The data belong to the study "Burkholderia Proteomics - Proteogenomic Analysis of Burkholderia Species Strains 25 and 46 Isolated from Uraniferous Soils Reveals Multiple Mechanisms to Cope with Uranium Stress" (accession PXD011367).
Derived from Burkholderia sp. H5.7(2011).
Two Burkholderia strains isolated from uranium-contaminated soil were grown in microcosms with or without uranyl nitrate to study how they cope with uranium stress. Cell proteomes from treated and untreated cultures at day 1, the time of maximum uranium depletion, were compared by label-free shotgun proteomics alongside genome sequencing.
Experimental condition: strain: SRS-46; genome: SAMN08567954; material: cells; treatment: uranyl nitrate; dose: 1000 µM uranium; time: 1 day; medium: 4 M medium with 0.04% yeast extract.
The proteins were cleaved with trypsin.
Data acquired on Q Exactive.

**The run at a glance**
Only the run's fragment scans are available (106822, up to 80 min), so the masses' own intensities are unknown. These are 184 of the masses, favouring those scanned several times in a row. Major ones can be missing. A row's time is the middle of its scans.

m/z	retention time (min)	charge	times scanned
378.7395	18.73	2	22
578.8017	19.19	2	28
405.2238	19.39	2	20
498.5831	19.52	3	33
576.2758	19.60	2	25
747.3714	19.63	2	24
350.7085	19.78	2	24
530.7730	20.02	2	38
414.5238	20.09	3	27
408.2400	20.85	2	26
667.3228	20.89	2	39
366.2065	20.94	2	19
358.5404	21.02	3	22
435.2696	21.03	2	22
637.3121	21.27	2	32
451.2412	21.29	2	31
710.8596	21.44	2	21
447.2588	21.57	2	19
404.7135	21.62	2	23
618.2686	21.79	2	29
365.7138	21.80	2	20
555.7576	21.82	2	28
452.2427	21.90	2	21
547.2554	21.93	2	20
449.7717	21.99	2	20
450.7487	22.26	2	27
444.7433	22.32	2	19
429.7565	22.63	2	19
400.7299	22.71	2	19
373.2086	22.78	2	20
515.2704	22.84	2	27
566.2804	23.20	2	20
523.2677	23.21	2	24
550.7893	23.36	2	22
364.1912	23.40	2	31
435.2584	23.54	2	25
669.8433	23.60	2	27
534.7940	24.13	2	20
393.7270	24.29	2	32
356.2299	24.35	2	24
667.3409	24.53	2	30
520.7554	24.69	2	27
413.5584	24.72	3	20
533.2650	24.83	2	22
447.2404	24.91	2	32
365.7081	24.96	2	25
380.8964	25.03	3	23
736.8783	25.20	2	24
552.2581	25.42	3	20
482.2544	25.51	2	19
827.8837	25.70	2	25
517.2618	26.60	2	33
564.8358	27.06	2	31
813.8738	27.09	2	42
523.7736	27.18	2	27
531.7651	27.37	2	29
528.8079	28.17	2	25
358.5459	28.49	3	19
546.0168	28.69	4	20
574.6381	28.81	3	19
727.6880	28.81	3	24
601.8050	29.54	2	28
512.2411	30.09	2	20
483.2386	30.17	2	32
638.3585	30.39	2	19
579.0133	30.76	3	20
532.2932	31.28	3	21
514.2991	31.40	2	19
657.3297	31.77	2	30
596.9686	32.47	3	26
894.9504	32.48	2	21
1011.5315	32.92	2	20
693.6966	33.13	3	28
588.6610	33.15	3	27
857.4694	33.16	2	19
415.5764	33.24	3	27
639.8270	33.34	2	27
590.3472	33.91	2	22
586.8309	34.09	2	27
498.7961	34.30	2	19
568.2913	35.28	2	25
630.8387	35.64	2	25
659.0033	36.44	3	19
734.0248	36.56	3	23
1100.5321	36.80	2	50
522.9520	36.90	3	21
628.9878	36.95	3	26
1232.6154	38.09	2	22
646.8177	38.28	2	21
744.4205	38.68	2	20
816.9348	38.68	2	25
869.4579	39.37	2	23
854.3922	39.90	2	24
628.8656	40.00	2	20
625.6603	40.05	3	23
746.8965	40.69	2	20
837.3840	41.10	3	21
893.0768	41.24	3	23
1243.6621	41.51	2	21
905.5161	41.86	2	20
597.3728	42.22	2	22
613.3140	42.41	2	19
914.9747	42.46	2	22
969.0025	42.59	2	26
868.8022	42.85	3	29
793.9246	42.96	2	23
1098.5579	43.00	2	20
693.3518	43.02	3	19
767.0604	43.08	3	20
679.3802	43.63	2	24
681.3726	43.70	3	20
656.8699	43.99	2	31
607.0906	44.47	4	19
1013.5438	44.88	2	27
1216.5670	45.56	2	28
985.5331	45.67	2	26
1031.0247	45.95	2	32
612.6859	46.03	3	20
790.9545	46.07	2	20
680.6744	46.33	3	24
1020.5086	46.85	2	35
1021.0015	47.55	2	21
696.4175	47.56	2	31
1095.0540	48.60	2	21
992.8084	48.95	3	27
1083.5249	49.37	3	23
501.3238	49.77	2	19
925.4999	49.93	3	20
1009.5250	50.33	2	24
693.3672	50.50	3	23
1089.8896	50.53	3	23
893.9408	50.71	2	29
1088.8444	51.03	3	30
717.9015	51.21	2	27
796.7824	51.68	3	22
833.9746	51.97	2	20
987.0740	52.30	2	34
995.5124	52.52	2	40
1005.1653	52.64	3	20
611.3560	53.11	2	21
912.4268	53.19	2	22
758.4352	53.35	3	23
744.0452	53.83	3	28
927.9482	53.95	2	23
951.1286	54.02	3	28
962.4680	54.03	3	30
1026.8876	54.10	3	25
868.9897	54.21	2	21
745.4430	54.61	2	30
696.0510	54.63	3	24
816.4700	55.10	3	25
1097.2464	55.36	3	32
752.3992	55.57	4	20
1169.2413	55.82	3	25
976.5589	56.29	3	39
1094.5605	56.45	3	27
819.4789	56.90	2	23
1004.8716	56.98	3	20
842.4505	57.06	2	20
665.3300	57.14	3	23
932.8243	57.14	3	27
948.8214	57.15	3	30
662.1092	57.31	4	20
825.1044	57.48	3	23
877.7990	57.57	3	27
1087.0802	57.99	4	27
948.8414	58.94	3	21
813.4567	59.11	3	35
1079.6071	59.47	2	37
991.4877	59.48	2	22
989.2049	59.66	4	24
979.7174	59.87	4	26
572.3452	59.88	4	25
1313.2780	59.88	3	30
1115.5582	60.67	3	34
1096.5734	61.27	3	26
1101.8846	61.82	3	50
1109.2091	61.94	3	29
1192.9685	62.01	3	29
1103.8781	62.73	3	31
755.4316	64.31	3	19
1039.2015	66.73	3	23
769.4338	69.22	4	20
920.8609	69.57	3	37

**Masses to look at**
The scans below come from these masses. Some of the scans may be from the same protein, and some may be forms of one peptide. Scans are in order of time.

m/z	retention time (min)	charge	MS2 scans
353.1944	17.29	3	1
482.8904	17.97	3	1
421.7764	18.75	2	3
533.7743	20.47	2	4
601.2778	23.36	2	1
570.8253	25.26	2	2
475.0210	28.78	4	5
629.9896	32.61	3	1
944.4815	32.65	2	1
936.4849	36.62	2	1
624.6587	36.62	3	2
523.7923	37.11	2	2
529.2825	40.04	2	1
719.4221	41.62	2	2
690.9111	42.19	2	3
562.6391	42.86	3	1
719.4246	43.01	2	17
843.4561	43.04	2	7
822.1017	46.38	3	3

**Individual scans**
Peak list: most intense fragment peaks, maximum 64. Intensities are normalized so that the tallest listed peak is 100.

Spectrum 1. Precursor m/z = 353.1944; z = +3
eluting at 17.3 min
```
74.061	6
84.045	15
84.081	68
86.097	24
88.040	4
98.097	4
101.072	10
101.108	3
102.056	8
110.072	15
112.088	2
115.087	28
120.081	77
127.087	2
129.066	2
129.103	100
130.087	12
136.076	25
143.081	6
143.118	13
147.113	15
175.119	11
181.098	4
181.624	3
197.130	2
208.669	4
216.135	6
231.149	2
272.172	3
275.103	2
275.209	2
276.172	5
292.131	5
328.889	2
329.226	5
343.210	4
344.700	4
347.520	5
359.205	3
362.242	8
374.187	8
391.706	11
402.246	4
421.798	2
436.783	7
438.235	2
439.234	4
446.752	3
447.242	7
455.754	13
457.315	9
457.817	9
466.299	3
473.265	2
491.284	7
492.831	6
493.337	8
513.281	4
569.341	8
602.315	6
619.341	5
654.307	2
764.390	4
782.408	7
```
Proposed sequence: FKYQESKK (prob. 99%)
Assigned peaks: y1++ = 74.061, Imm-E-H2O = 84.045, Imm-K-NH3 = 84.081, Imm-Q = 101.072, Imm-K = 101.108, Imm-E = 102.056, Imm-F = 120.081, y1-H2O+ = 129.103, y1-NH3+ = 130.087, Imm-Y = 136.076, y1+ = 147.113, y3++ = 181.624, y2+ = 275.209, b2+ = 276.172, prec-NH3+++ = 347.520, y3+ = 362.242, y6++ = 391.706, b3+ = 439.234, y7-H2O++ = 446.752, y7-NH3++ = 447.242, y7++ = 455.754, y4+ = 491.284, y5-NH3+ = 602.315, y5+ = 619.341, y6-H2O+ = 764.390, y6+ = 782.408

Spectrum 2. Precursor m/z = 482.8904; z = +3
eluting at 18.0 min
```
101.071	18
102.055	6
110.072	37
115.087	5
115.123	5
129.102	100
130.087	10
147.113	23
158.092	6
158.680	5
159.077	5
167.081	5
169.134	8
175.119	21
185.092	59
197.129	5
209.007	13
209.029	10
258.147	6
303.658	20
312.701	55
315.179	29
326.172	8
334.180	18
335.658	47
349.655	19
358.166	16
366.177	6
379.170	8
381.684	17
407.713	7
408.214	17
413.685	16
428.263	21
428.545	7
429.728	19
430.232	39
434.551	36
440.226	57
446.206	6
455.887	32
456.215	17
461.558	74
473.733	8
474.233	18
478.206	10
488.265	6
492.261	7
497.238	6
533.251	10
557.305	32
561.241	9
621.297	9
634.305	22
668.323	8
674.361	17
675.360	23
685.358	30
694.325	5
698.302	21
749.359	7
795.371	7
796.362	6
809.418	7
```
Proposed sequence: GREM[Oxidation]AHQEIGM[Oxidation]R (prob. 75%)
Assigned peaks: Imm-Q = 101.071, Imm-E = 102.055, Imm-H = 110.072, y1-NH3+ = 158.092, y1+ = 175.119, a3+ = 315.179, b6++ = 349.655, y6-H2O++ = 366.177, y3+ = 379.170, b7++ = 413.685, y4-CH4SO+ = 428.263, prec-CH4SO+++ = 461.558, b8++ = 478.206, y4+ = 492.261, a5+ = 533.251, y5-CH4SO+ = 557.305, b5+ = 561.241, y5+ = 621.297, b6-CH4SO+ = 634.305, y6-CH4SO+ = 685.358, b6+ = 698.302, y6+ = 749.359

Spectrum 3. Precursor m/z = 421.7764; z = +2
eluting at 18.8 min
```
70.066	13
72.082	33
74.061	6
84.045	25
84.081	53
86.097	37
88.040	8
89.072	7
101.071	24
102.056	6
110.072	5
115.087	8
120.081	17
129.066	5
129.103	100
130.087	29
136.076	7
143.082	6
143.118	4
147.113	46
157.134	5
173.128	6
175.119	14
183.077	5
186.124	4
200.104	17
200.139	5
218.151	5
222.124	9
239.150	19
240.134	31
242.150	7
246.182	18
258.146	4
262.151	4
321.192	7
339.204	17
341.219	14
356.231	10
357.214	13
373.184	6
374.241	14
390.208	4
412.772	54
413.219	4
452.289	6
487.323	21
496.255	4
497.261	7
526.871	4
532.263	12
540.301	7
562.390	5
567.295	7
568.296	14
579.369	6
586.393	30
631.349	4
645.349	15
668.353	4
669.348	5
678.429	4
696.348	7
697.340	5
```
Proposed sequence: QKVIQVK (prob. 98%)
Assigned peaks: Imm-V = 72.082, Imm-Q-NH3 = 84.045, Imm-K-NH3 = 84.081, Imm-L/I = 86.097, a1+ = 101.071, y1-H2O+ = 129.103, y1-NH3+ = 130.087, y1+ = 147.113, b2-H2O+ = 239.150, b2-NH3+ = 240.134, internal-IQ = 242.150, y2+ = 246.182, b3-NH3+ = 339.204, internal-VIQ = 341.219, b3+ = 356.231, y3-NH3+ = 357.214, y3+ = 374.241, prec-H2O++ = 412.772, b4-NH3+ = 452.289, y4+ = 487.323, y5+ = 586.393, b6-H2O+ = 678.429

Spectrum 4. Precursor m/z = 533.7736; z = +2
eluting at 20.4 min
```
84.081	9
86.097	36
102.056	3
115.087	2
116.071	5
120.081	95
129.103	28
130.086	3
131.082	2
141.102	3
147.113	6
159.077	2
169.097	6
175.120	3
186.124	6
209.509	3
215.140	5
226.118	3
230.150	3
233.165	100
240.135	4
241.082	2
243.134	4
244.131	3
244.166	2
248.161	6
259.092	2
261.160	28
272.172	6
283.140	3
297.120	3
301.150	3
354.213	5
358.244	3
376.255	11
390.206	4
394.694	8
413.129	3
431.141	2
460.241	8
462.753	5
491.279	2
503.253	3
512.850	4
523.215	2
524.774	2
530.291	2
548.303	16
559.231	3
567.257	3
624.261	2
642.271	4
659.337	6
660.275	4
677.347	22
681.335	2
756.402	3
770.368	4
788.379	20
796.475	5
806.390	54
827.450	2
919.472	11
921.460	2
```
Proposed sequence: FLEEGDKTK (prob. 99%)
Assigned peaks: Imm-K-NH3 = 84.081, Imm-L/I = 86.097, Imm-E = 102.056, Imm-F = 120.081, y1-H2O+ = 129.103, y1-NH3+ = 130.086, y1+ = 147.113, internal-LE-CO = 215.140, y2-H2O+ = 230.150, a2+ = 233.165, internal-EE-H2O = 241.082, internal-LE = 243.134, internal-DK = 244.131, y2+ = 248.161, internal-EE = 259.092, b2+ = 261.160, internal-GDK = 301.150, y3-H2O+ = 358.244, y3+ = 376.255, b3+ = 390.206, y7-H2O++ = 394.694, internal-EEGD = 431.141, y8++ = 460.241, y4+ = 491.279, prec-H2O++ = 524.774, y5-H2O+ = 530.291, y5+ = 548.303, y6-H2O+ = 659.337, y6+ = 677.347, y7-H2O+ = 788.379, y7+ = 806.390, y8+ = 919.472

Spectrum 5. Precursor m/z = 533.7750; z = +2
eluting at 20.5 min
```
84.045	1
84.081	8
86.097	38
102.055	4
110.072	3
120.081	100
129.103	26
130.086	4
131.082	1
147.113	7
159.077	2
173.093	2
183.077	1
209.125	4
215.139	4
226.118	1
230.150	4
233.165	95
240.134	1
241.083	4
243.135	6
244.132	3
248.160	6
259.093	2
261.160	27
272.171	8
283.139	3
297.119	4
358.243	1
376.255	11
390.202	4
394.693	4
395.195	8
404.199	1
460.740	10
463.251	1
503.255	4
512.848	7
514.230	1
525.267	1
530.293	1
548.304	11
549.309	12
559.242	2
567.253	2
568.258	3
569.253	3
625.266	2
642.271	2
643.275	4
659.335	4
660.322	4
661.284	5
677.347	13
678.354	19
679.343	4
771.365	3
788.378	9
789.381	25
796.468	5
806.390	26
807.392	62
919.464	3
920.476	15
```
Same precursor as scan 4 and at about the same time. The peaks in common include scan 4's b3+, y1+, y2+, y3+, y5+, y6+, y7+ and y8+.
Proposed sequence: FLEEGDKTK (prob. 99%)
Assigned peaks: Imm-E-H2O = 84.045, Imm-K-NH3 = 84.081, Imm-L/I = 86.097, Imm-E = 102.055, Imm-F = 120.081, y1-H2O+ = 129.103, y1-NH3+ = 130.086, y1+ = 147.113, internal-LE-CO = 215.139, y2-H2O+ = 230.150, a2+ = 233.165, internal-EE-H2O = 241.083, internal-LE = 243.135, y2+ = 248.160, internal-EE = 259.093, b2+ = 261.160, y3-H2O+ = 358.243, y3+ = 376.255, b3+ = 390.202, y7-H2O++ = 394.693, y5-H2O+ = 530.293, y5+ = 548.304, y6-H2O+ = 659.335, y6-NH3+ = 660.322, y6+ = 677.347, y7-H2O+ = 788.378, y7+ = 806.390, y8+ = 919.464

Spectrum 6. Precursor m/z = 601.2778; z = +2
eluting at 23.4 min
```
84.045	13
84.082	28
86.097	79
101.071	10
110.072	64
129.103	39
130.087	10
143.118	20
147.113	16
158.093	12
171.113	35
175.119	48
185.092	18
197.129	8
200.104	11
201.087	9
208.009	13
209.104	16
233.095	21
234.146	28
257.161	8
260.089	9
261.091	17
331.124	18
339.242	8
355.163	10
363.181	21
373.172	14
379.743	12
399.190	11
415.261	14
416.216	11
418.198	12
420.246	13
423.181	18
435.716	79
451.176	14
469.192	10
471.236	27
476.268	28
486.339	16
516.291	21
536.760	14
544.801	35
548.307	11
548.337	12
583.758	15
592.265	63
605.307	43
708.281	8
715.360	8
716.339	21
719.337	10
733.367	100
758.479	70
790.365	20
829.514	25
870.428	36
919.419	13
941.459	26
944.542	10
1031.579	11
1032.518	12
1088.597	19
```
Proposed sequence: EMAHQEIGMR (prob. 99%)
Assigned peaks: Imm-E-H2O = 84.045, Imm-L/I = 86.097, Imm-Q = 101.071, Imm-H = 110.072, internal-IG-CO = 143.118, y1-NH3+ = 158.093, internal-IG = 171.113, y1+ = 175.119, internal-AH = 209.104, a2+ = 233.095, b2+ = 261.091, y3+ = 363.181, y7++ = 435.716, b4-H2O+ = 451.176, b4+ = 469.192, y8++ = 471.236, y4+ = 476.268, y9++ = 536.760, prec-H2O++ = 592.265, y5+ = 605.307, b6-H2O+ = 708.281, y6-H2O+ = 715.360, y6-NH3+ = 716.339, y6+ = 733.367, y7+ = 870.428, y8+ = 941.459

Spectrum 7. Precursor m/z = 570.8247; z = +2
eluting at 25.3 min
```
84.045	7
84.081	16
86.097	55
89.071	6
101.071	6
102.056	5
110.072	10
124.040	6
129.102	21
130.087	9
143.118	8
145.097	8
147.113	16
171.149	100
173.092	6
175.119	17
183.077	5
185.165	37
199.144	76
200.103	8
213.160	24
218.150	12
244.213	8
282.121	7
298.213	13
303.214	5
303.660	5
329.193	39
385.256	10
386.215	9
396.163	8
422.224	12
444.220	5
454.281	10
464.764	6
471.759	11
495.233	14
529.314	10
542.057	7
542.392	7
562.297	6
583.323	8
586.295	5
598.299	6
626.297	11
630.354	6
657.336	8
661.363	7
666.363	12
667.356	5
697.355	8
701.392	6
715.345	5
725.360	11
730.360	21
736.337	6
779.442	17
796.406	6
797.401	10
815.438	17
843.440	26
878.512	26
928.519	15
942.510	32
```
Proposed sequence: VVVLM[Oxidation]EHVAK (prob. 99%)
Assigned peaks: Imm-E-H2O = 84.045, Imm-K-NH3 = 84.081, Imm-L/I = 86.097, Imm-E = 102.056, Imm-H = 110.072, y1-H2O+ = 129.102, y1-NH3+ = 130.087, y1+ = 147.113, a2+ = 171.149, b2+ = 199.144, y2+ = 218.150, b3+ = 298.213, y7++ = 422.224, y4+ = 454.281, y8++ = 471.759, y5+ = 583.323, y6-CH4SO+ = 666.363, y6+ = 730.360, y7-CH4SO+ = 779.442, y7+ = 843.440, y8-CH4SO+ = 878.512, y8+ = 942.510
Probable co-eluting peptide: IVLNATPEKR (2+), giving y1+ = 175.119, b2+ = 213.160, y2+ = 303.214, y4+ = 529.314, y5+ = 630.354, y6+ = 701.392, y7+ = 815.438, y8+ = 928.519

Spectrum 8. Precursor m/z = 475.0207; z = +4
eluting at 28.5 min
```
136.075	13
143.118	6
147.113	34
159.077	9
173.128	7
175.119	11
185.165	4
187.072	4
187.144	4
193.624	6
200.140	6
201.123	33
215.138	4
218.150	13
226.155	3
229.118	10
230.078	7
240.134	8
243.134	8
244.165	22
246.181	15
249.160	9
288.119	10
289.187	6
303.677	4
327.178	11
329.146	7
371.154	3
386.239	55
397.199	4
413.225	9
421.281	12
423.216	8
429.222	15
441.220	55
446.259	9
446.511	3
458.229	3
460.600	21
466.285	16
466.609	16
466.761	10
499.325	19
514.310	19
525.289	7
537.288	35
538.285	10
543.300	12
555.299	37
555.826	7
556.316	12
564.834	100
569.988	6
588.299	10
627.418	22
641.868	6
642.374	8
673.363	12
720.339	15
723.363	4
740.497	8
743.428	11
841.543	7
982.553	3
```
Proposed sequence: none found

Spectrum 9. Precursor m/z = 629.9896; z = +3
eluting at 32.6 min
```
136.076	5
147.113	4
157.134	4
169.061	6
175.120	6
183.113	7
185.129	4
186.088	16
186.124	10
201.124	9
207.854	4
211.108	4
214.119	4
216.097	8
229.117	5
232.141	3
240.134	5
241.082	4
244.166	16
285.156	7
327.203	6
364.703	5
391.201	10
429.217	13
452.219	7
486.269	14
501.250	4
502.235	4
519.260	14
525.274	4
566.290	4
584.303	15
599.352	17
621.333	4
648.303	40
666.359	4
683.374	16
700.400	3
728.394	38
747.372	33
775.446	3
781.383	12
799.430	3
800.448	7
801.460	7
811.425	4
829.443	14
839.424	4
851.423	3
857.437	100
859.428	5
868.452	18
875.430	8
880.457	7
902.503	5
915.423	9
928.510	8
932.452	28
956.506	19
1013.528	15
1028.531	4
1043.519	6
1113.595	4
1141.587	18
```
Proposed sequence: LRTDLEEVGQVEQM[Oxidation]PK (prob. 99%)
Assigned peaks: y1+ = 147.113, internal-GQ = 186.088, b3++ = 186.124, internal-DL-CO = 201.124, internal-DL = 229.117, y2+ = 244.166, internal-VGQ = 285.156, y3-CH4SO+ = 327.203, b6++ = 364.703, y3+ = 391.201, b7++ = 429.217, b4+ = 486.269, y4-H2O+ = 501.250, y4-NH3+ = 502.235, y4+ = 519.260, y5-CH4SO+ = 584.303, b5+ = 599.352, y5+ = 648.303, y6-CH4SO+ = 683.374, a6+ = 700.400, b6+ = 728.394, y6+ = 747.372, a7+ = 829.443, b7-H2O+ = 839.424, b7+ = 857.437, y8-CH4SO+ = 868.452, y7+ = 875.430, y8-NH3+ = 915.423, a8+ = 928.510, y8+ = 932.452, b8+ = 956.506, b9+ = 1013.528, a10+ = 1113.595, b10+ = 1141.587

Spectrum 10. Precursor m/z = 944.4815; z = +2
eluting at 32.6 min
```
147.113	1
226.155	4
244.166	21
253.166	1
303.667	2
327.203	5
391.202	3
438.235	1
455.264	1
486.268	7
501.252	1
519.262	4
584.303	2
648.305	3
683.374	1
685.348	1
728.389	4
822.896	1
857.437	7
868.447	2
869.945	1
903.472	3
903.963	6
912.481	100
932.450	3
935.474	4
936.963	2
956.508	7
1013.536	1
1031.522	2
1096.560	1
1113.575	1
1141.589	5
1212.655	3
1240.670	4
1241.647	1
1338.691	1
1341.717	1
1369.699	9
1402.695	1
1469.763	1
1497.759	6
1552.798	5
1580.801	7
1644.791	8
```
The same neutral mass as scan 9, in a different charge state and at about the same time. Shared peaks include that scan's b9+, b10+, y1+, y2+, y3+, y4+, y5+ and y8+.
Proposed sequence: LRTDLEEVGQVEQM[Oxidation]PK (prob. 99%)
Assigned peaks: y1+ = 147.113, y2-H2O+ = 226.155, y2+ = 244.166, b2-NH3+ = 253.166, y3-CH4SO+ = 327.203, y3+ = 391.202, y4-CH4SO+ = 455.264, b4+ = 486.268, y4-H2O+ = 501.252, y4+ = 519.262, y5-CH4SO+ = 584.303, y5+ = 648.305, y6-CH4SO+ = 683.374, b12++ = 685.348, b6+ = 728.389, b14++ = 822.896, b7+ = 857.437, prec-CH4SO++ = 912.481, y8+ = 932.450, prec-H2O++ = 935.474, b8+ = 956.508, b9+ = 1013.536, y9+ = 1031.522, y10-CH4SO+ = 1096.560, b10+ = 1141.589, y12-CH4SO+ = 1338.691, b12+ = 1369.699, y12+ = 1402.695, a13+ = 1469.763, b13+ = 1497.759, b14-CH4SO+ = 1580.801, b14+ = 1644.791

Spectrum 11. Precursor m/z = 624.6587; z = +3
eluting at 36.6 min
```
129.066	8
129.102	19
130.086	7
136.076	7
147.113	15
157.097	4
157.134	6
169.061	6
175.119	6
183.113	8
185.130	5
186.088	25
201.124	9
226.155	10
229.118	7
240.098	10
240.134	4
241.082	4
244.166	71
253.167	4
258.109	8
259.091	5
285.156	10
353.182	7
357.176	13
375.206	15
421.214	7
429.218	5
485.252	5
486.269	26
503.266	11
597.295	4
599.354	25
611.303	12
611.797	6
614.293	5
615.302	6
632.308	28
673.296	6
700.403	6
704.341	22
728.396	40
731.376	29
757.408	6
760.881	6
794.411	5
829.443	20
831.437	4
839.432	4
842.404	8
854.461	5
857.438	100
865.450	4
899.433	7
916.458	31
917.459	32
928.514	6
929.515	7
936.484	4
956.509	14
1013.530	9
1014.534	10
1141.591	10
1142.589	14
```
Against scan 9, the neutral mass is about 15.99 Da lighter. Shared peaks include scan 9's b6+, b7+, b7++, b8+, b9+, b10+, y1+ and y2+. Shifted by that mass: that scan's y3+ to 375.206, y4+ to 503.266, y5+ to 632.308, y6+ to 731.376, y8+ to 916.458.
Proposed sequence: LRTDLEEVGQVEQMPK (prob. 99%)
Assigned peaks: y1-H2O+ = 129.102, y1-NH3+ = 130.086, y1+ = 147.113, internal-VG = 157.097, internal-GQ = 186.088, internal-DL-CO = 201.124, y2-H2O+ = 226.155, internal-DL = 229.118, internal-EQ-H2O = 240.098, y2+ = 244.166, b2-NH3+ = 253.167, internal-EQ = 258.109, internal-VGQ = 285.156, internal-QVE = 357.176, y3+ = 375.206, y7-H2O++ = 421.214, b7++ = 429.218, y4-H2O+ = 485.252, b4+ = 486.269, y4+ = 503.266, b5+ = 599.354, y5-H2O+ = 614.293, y5+ = 632.308, a6+ = 700.403, b6+ = 728.396, y6+ = 731.376, a7+ = 829.443, b7-H2O+ = 839.432, y7-NH3+ = 842.404, b7+ = 857.438, y8-NH3+ = 899.433, y8+ = 916.458, y8+ isotope = 917.459, a8+ = 928.514, a8+ isotope = 929.515, prec++ = 936.484, b8+ = 956.509, b9+ = 1013.530, b9+ isotope = 1014.534, b10+ = 1141.591, b10+ isotope = 1142.589

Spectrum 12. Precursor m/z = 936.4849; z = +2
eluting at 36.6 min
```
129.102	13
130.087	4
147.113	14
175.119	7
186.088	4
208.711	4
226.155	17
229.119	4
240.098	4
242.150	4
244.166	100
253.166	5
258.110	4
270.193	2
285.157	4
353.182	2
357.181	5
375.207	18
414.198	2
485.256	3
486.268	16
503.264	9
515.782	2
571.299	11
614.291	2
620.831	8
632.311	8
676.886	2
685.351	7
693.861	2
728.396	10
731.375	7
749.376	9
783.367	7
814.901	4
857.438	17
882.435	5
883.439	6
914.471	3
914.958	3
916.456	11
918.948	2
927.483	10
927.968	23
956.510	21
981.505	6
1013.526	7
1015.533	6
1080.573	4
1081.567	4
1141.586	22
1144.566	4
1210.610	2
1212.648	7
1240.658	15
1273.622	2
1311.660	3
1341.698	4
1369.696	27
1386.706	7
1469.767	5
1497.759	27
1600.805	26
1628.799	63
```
The same neutral mass as scan 11, at another charge and at about the same time. Shared peaks include scan 11's b10+, y1+, y2+, y3+, y4+, y5+, y6+ and y8+.
Proposed sequence: LRTDLEEVGQVEQMPK (prob. 99%)
Assigned peaks: y1-H2O+ = 129.102, y1-NH3+ = 130.087, y1+ = 147.113, internal-GQ = 186.088, y2-H2O+ = 226.155, internal-DL = 229.119, internal-EQ-H2O = 240.098, y2+ = 244.166, b2-NH3+ = 253.166, internal-EQ = 258.110, b2+ = 270.193, internal-VGQ = 285.157, y3+ = 375.207, internal-EVGQ = 414.198, y4-H2O+ = 485.256, b4+ = 486.268, y4+ = 503.264, b10++ = 571.299, y5-H2O+ = 614.291, b11++ = 620.831, y5+ = 632.311, b12++ = 685.351, b6+ = 728.396, y6+ = 731.375, b13++ = 749.376, b14++ = 814.901, b7+ = 857.438, y8+ = 916.456, prec-H2O++ = 927.483, prec-NH3++ = 927.968, b8+ = 956.510, b9+ = 1013.526, y9+ = 1015.533, b10+ = 1141.586, y10+ = 1144.566, b11+ = 1240.658, y11+ = 1273.622, a12+ = 1341.698, b12+ = 1369.696, y12+ = 1386.706, a13+ = 1469.767, b13+ = 1497.759, a14+ = 1600.805, b14+ = 1628.799

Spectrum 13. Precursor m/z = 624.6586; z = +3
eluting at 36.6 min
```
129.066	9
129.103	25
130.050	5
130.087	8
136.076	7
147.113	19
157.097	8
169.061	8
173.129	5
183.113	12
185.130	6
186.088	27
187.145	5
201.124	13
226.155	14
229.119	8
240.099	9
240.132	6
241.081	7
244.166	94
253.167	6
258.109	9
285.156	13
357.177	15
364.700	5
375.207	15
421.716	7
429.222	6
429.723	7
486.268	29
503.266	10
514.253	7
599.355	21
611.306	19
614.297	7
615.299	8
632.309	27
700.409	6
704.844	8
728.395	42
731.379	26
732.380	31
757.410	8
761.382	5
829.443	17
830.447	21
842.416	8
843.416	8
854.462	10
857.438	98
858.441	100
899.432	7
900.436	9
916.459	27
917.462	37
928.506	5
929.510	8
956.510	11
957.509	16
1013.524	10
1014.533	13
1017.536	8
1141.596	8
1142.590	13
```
The same precursor as scan 11 and at about the same time. Shared peaks include scan 11's b10+, y1+, y2+, y3+, y4+, y5+, y6+ and y8+.
Proposed sequence: LRTDLEEVGQVEQMPK (prob. 99%)
Assigned peaks: y1-H2O+ = 129.103, y1-NH3+ = 130.087, y1+ = 147.113, internal-VG = 157.097, internal-GQ = 186.088, internal-DL-CO = 201.124, y2-H2O+ = 226.155, internal-DL = 229.119, internal-EQ-H2O = 240.099, y2+ = 244.166, b2-NH3+ = 253.167, internal-EQ = 258.109, internal-VGQ = 285.156, internal-QVE = 357.177, b6++ = 364.700, y3+ = 375.207, b7++ = 429.222, b4+ = 486.268, y4+ = 503.266, b5+ = 599.355, y5-H2O+ = 614.297, y5+ = 632.309, b6+ = 728.395, y6+ = 731.379, a7+ = 829.443, y7-NH3+ = 842.416, y7-NH3+ isotope = 843.416, b7+ = 857.438, b7+ isotope = 858.441, y8-NH3+ = 899.432, y8+ = 916.459, a8+ = 928.506, b8+ = 956.510, b9+ = 1013.524, b10+ = 1141.596

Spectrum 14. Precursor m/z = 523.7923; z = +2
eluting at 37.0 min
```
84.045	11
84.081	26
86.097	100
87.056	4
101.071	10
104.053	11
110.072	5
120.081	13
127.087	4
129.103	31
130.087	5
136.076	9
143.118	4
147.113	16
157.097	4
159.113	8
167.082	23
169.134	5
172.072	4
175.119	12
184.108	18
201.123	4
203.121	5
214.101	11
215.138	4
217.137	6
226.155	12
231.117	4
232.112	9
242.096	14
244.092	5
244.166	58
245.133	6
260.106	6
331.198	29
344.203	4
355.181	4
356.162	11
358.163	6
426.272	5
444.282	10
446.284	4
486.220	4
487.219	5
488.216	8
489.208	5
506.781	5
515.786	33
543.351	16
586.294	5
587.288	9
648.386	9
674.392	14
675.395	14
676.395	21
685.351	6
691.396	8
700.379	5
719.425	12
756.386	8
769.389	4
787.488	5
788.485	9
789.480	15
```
Proposed sequence: QMIMVLSPK (prob. 99%)
Assigned peaks: Imm-Q-NH3 = 84.045, Imm-K-NH3 = 84.081, Imm-L/I = 86.097, a1+ = 101.071, Imm-M = 104.053, y1-H2O+ = 129.103, y1-NH3+ = 130.087, y1+ = 147.113, internal-LS = 201.123, internal-MV-CO = 203.121, internal-MI-CO = 217.137, y2-H2O+ = 226.155, internal-MV = 231.117, a2+ = 232.112, b2-H2O+ = 242.096, y2+ = 244.166, internal-MI = 245.133, b2+ = 260.106, y3+ = 331.198, internal-IMV = 344.203, b3-H2O+ = 355.181, b3-NH3+ = 356.162, y4-H2O+ = 426.272, y4+ = 444.282, b4-H2O+ = 486.220, y5+ = 543.351, y6+ = 674.392

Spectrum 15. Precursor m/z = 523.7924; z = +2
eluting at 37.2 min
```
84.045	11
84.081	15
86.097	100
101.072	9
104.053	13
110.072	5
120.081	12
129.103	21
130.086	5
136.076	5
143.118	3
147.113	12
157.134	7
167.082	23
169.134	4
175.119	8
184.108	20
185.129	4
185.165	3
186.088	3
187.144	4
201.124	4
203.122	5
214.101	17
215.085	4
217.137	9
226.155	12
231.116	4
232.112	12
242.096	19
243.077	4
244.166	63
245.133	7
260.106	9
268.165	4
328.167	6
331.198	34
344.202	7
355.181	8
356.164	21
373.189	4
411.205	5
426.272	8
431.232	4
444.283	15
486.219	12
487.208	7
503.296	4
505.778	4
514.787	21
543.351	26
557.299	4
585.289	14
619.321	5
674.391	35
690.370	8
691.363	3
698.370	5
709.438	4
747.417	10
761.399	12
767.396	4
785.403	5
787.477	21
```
The same precursor as scan 14 and at about the same time. Recurring here: that scan's b2+, y1+, y2+, y3+, y4+, y5+ and y6+.
Proposed sequence: QMIMVLSPK (prob. 99%)
Assigned peaks: Imm-Q-NH3 = 84.045, Imm-K-NH3 = 84.081, Imm-L/I = 86.097, a1+ = 101.072, Imm-M = 104.053, y1-H2O+ = 129.103, y1-NH3+ = 130.086, y1+ = 147.113, internal-LS = 201.124, internal-MV-CO = 203.122, internal-MI-CO = 217.137, y2-H2O+ = 226.155, internal-MV = 231.116, a2+ = 232.112, b2-H2O+ = 242.096, b2-NH3+ = 243.077, y2+ = 244.166, internal-MI = 245.133, b2+ = 260.106, y3+ = 331.198, internal-IMV = 344.202, b3-H2O+ = 355.181, b3-NH3+ = 356.164, b3+ = 373.189, y4-H2O+ = 426.272, internal-MVLS = 431.232, y4+ = 444.283, b4-H2O+ = 486.219, b4-NH3+ = 487.208, prec-H2O++ = 514.787, y5+ = 543.351, b5-H2O+ = 585.289, y6+ = 674.391, b6-H2O+ = 698.370, b7-H2O+ = 785.403, y7+ = 787.477

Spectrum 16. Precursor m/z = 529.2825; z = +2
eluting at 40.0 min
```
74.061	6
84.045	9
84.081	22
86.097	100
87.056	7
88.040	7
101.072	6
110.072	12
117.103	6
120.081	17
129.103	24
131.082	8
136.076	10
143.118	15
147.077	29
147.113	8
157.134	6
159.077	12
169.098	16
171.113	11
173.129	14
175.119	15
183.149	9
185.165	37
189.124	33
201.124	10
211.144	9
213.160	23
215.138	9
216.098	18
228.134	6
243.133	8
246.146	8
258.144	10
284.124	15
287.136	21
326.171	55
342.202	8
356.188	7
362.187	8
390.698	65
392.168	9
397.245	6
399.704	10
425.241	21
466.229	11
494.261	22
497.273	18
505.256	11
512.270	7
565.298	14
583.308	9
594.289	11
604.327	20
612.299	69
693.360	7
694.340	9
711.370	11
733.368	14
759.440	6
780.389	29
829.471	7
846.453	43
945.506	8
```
Proposed sequence: [Carbamidomethyl]-TGAPLDVSAVA (prob. 80%)
Assigned peaks: Imm-T = 74.061, Imm-L/I = 86.097, Imm-D = 88.040, a1+ = 131.082, b1+ = 159.077, y2-H2O+ = 171.113, y2+ = 189.124, b2+ = 216.098, internal-VSA = 258.144, b3+ = 287.136, internal-PLD = 326.171, internal-PLDV = 425.241, b5+ = 497.273, internal-PLDVS = 512.270, internal-PLDVSA = 583.308, b6-H2O+ = 594.289, b6+ = 612.299, b7-H2O+ = 693.360, b7+ = 711.370, b8-H2O+ = 780.389

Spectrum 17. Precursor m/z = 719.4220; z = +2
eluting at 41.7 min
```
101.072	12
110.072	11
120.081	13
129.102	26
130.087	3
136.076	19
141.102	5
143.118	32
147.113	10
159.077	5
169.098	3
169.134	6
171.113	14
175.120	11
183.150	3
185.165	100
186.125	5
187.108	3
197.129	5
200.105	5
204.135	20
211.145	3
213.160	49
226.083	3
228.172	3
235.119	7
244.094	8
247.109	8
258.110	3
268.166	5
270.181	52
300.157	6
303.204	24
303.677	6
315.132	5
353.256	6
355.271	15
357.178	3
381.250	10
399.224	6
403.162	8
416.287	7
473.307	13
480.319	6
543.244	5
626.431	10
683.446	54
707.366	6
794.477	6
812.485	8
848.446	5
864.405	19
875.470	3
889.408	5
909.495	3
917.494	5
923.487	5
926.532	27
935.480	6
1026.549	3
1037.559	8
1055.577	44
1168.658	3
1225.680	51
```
Proposed sequence: no confident match

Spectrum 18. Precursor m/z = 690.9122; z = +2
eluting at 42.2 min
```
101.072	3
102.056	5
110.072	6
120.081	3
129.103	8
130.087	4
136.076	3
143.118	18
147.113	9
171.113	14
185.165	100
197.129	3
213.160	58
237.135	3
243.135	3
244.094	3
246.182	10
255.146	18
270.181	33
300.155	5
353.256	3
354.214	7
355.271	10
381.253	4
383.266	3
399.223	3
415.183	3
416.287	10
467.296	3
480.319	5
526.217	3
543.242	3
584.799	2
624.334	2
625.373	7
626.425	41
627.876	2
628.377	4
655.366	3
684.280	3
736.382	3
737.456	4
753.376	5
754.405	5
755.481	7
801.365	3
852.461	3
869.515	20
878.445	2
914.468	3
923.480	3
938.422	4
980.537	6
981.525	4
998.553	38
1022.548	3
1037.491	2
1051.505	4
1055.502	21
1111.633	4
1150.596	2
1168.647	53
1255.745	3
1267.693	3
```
Proposed sequence: LVGLENEPLGIVK (prob. 50%); else LVGIENEPLGIVK (prob. 50%)
Assigned peaks for the first candidate: Imm-E = 102.056, y1-H2O+ = 129.103, y1-NH3+ = 130.087, internal-GL-CO = 143.118, y1+ = 147.113, internal-GL = 171.113, a2+ = 185.165, b2+ = 213.160, internal-LE = 243.135, internal-EN = 244.094, y2+ = 246.182, b3+ = 270.181, internal-GLE = 300.155, a4+ = 355.271, internal-PLGI = 381.253, b4+ = 383.266, internal-VGLE = 399.223, y4+ = 416.287, internal-PLGIV = 480.319, y6+ = 626.425, y7-H2O+ = 737.456, y8+ = 869.515, y9-H2O+ = 980.537, y9-NH3+ = 981.525, y9+ = 998.553, b10+ = 1022.548, y10+ = 1111.633, y11+ = 1168.647
Probable co-eluting peptide: IVLGEDEGTLVHV (2+), giving y2+ = 255.146, y3+ = 354.214, y4+ = 467.296, y7+ = 754.405, y10+ = 1055.502

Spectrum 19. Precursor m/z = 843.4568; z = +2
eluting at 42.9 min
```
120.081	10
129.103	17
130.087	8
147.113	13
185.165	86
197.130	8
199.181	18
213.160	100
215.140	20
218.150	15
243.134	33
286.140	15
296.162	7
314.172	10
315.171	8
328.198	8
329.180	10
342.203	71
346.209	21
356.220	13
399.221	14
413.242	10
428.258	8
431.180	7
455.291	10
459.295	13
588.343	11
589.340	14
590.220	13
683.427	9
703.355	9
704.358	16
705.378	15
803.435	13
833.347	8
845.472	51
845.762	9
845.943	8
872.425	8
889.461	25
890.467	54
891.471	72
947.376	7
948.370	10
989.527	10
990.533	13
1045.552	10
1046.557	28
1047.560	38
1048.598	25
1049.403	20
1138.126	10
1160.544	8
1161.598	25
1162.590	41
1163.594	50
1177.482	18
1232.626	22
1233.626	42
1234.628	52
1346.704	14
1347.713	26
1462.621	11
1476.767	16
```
Proposed sequence: VIELADGVSVDEIQAK (prob. 99%)
Assigned peaks: y1-H2O+ = 129.103, y1-NH3+ = 130.087, y1+ = 147.113, a2+ = 185.165, b2+ = 213.160, y2+ = 218.150, internal-ELA-H2O = 296.162, internal-ELA = 314.172, y3-H2O+ = 328.198, y3-NH3+ = 329.180, b3+ = 342.203, y3+ = 346.209, internal-IEL = 356.220, internal-SVDE = 431.180, b4+ = 455.291, y4+ = 459.295, y5+ = 588.343, y6+ = 703.355, y8+ = 889.461, y10+ = 1045.552

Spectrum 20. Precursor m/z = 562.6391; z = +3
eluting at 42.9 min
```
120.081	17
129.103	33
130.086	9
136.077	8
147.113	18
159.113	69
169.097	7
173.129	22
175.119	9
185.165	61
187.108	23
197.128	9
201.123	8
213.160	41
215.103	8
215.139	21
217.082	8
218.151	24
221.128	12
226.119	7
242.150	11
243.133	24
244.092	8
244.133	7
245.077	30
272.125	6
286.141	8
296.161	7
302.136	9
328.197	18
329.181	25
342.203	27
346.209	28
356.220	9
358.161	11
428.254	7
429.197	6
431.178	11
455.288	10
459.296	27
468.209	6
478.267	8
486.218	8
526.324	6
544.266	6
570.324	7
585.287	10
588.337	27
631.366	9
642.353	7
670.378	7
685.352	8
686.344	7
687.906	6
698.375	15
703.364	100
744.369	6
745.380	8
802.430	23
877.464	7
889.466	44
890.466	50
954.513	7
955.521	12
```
Same neutral mass as scan 19, at another charge and at about the same time. Recurring here: scan 19's b4+, y1+, y2+, y3+, y4+, y5+, y6+ and y8+.
Proposed sequence: VIELADGVSVDEIQAK (prob. 99%)
Assigned peaks: y1-H2O+ = 129.103, y1-NH3+ = 130.086, y1+ = 147.113, internal-VS-CO = 159.113, internal-VS-H2O = 169.097, a2+ = 185.165, internal-VS = 187.108, y2-NH3+ = 201.123, b2+ = 213.160, internal-VD = 215.103, internal-IE-CO = 215.139, internal-DE-CO = 217.082, y2+ = 218.151, internal-IQ = 242.150, internal-IE = 243.133, internal-ADG = 244.092, internal-DE = 245.077, internal-DGV = 272.125, internal-SVD = 302.136, y3-H2O+ = 328.197, y3-NH3+ = 329.181, b3+ = 342.203, y3+ = 346.209, internal-IEL = 356.220, internal-DEI = 358.161, internal-ELAD = 429.197, internal-SVDE = 431.178, b4+ = 455.288, y4+ = 459.296, internal-DEIQ = 486.218, b5+ = 526.324, y5-H2O+ = 570.324, y5+ = 588.337, a7+ = 670.378, y6-H2O+ = 685.352, y6-NH3+ = 686.344, b7+ = 698.375, y6+ = 703.364, y7+ = 802.430, y8+ = 889.466

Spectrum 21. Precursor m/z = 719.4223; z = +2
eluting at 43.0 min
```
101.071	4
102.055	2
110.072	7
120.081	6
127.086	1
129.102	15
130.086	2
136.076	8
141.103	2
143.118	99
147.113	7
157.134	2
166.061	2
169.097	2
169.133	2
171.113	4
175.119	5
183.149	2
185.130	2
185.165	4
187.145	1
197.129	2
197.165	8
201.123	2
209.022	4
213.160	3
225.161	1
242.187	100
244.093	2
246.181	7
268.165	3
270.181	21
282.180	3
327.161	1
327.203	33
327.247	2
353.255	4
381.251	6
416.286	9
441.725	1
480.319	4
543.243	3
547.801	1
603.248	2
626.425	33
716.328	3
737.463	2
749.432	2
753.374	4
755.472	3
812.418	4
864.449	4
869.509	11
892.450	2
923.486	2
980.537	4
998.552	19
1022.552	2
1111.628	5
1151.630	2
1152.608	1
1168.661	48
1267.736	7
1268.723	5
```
Proposed sequence: [Carbamidomethyl]-LVGLENEPLGIVK (prob. 45%); else [Carbamidomethyl]-LVGIENEPLGIVK (prob. 45%)
Assigned peaks for the first candidate: Imm-E = 102.055, y1-H2O+ = 129.102, y1-NH3+ = 130.086, a1+ = 143.118, y1+ = 147.113, b1+ = 171.113, internal-IV-CO = 185.165, internal-IV = 213.160, a2+ = 242.187, internal-EN = 244.093, y2+ = 246.181, internal-PLG = 268.165, b2+ = 270.181, b3+ = 327.203, internal-PLGI = 381.251, y4+ = 416.286, internal-PLGIV = 480.319, y6+ = 626.425, y7-H2O+ = 737.463, y7+ = 755.472, b7+ = 812.418, y8+ = 869.509, b8-NH3+ = 892.450, y9-H2O+ = 980.537, y9+ = 998.552, b9+ = 1022.552, y10+ = 1111.628, y11-NH3+ = 1151.630, y11+ = 1168.661, y12+ = 1267.736

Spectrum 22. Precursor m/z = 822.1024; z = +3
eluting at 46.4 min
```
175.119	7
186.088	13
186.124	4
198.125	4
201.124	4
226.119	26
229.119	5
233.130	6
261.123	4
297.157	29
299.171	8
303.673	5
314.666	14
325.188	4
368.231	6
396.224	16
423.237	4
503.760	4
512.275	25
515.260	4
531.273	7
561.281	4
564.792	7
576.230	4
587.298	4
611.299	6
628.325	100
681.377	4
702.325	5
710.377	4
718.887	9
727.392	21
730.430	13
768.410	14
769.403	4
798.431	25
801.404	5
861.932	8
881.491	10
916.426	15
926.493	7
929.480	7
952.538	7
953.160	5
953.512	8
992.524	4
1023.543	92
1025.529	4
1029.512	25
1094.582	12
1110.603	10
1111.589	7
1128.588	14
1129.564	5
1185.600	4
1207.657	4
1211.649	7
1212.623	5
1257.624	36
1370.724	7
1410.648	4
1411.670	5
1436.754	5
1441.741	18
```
Proposed sequence: KSEELDVDLVEIAPQAVPPVC[Carbamidomethyl]R (prob. 99%)
Assigned peaks: y1+ = 175.119, b2-H2O+ = 198.125, internal-LD-CO = 201.124, internal-PQ = 226.119, internal-LD = 229.119, internal-APQ = 297.157, internal-QAV = 299.171, y5++ = 314.666, internal-PQAV = 396.224, y9-NH3++ = 503.760, y9++ = 512.275, b9++ = 515.260, y4+ = 531.273, b10++ = 564.792, b5+ = 587.298, y5-NH3+ = 611.299, y5+ = 628.325, b6+ = 702.325, y6-NH3+ = 710.377, y6+ = 727.392, y7+ = 798.431, b7+ = 801.404, b8+ = 916.426, y8+ = 926.493, y9+ = 1023.543, b9+ = 1029.512, y10+ = 1094.582, b10+ = 1128.588, y11+ = 1207.657, b11+ = 1257.624, b12+ = 1370.724, b13+ = 1441.741

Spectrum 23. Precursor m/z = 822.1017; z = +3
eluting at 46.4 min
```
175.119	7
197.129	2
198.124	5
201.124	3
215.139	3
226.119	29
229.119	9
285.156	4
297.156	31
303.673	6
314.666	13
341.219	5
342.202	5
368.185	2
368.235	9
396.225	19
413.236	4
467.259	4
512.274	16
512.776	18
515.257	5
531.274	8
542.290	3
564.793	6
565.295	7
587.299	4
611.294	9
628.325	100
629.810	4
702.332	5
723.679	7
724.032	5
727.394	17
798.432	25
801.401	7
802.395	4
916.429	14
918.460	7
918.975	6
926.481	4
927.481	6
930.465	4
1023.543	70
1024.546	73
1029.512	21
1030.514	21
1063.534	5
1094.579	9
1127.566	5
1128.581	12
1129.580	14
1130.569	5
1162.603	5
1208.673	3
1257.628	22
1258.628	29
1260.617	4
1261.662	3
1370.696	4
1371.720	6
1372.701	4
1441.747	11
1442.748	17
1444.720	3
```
The same precursor as scan 22 and at about the same time. The peaks in common include scan 22's y5+, y5++, y6+, y7+, y8+, y9+, y9++ and y10+.
Proposed sequence: KSEELDVDLVEIAPQAVPPVC[Carbamidomethyl]R (prob. 99%)
Assigned peaks: y1+ = 175.119, internal-VP = 197.129, b2-H2O+ = 198.124, internal-LD-CO = 201.124, internal-PQ = 226.119, internal-LD = 229.119, internal-APQ = 297.156, y5++ = 314.666, internal-LVE = 342.202, internal-PQAV = 396.225, y9++ = 512.274, y9++ isotope = 512.776, b9++ = 515.257, y4+ = 531.274, b10++ = 564.793, b10++ isotope = 565.295, y5-NH3+ = 611.294, y5+ = 628.325, b6+ = 702.332, y6+ = 727.394, y7+ = 798.432, b7+ = 801.401, b8+ = 916.429, y8+ = 926.481, y9+ = 1023.543, y9+ isotope = 1024.546, b9+ = 1029.512, b9+ isotope = 1030.514, y10+ = 1094.579, b10+ = 1128.581, b10+ isotope = 1129.580, b11+ = 1257.628, b11+ isotope = 1258.628, b12+ = 1370.696, b13+ = 1441.747, b13+ isotope = 1442.748

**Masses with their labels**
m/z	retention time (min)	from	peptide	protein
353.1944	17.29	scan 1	FKYQESKK	infC
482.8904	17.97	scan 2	GREM[Oxidation]AHQEIGM[Oxidation]R (uncertain)	infC, if the peptide is right
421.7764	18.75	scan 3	QKVIQVK	infC
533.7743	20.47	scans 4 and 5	FLEEGDKTK	infC
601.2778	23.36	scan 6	EMAHQEIGMR	infC
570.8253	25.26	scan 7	VVVLM[Oxidation]EHVAK	Succinyl-CoA--3-ketoacid-CoA transferase (A0A102LKU0)
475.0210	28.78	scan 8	unknown	-
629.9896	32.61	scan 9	LRTDLEEVGQVEQM[Oxidation]PK	infC
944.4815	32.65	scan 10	LRTDLEEVGQVEQM[Oxidation]PK	infC
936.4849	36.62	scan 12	LRTDLEEVGQVEQMPK	infC
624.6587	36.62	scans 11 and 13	LRTDLEEVGQVEQMPK	infC
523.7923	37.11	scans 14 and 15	QMIMVLSPK	infC
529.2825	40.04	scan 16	[Carbamidomethyl]-TGAPLDVSAVA (uncertain)	Succinyl-CoA--3-ketoacid-CoA transferase (A0A102LKU0), if the peptide is right
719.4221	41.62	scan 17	unknown	-
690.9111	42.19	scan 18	LVGLENEPLGIVK (I or L uncertain)	infC
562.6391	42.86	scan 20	VIELADGVSVDEIQAK	Succinyl-CoA--3-ketoacid-CoA transferase (A0A102LKU0)
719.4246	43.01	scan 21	[Carbamidomethyl]-LVGLENEPLGIVK (I or L uncertain)	infC
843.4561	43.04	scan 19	VIELADGVSVDEIQAK	Succinyl-CoA--3-ketoacid-CoA transferase (A0A102LKU0)
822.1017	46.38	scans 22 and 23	KSEELDVDLVEIAPQAVPPVC[Carbamidomethyl]R	infC

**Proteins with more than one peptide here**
- Scans 1, 3, 4, 5, 6, 9, 10, 11, 12, 13, 14, 15, 18, 21, 22 and 23: 8 peptides of Translation initiation factor IF-3 (infC, A0AAQ0FB88, Burkholderia cepacia). These scans cover residues 21-33, 40-61, 68-75, 83-89, 112-120, 129-138, 143-158 and 163-171 of its 174 residues. Scan 2 may belong here too.
- Scans 7, 19 and 20: 2 peptides of Succinyl-CoA--3-ketoacid-CoA transferase (WI38_21610, A0A102LKU0, Burkholderia ubonensis). These scans cover residues 139-148 and 187-202 of its 213 residues. Scan 16 may belong here too.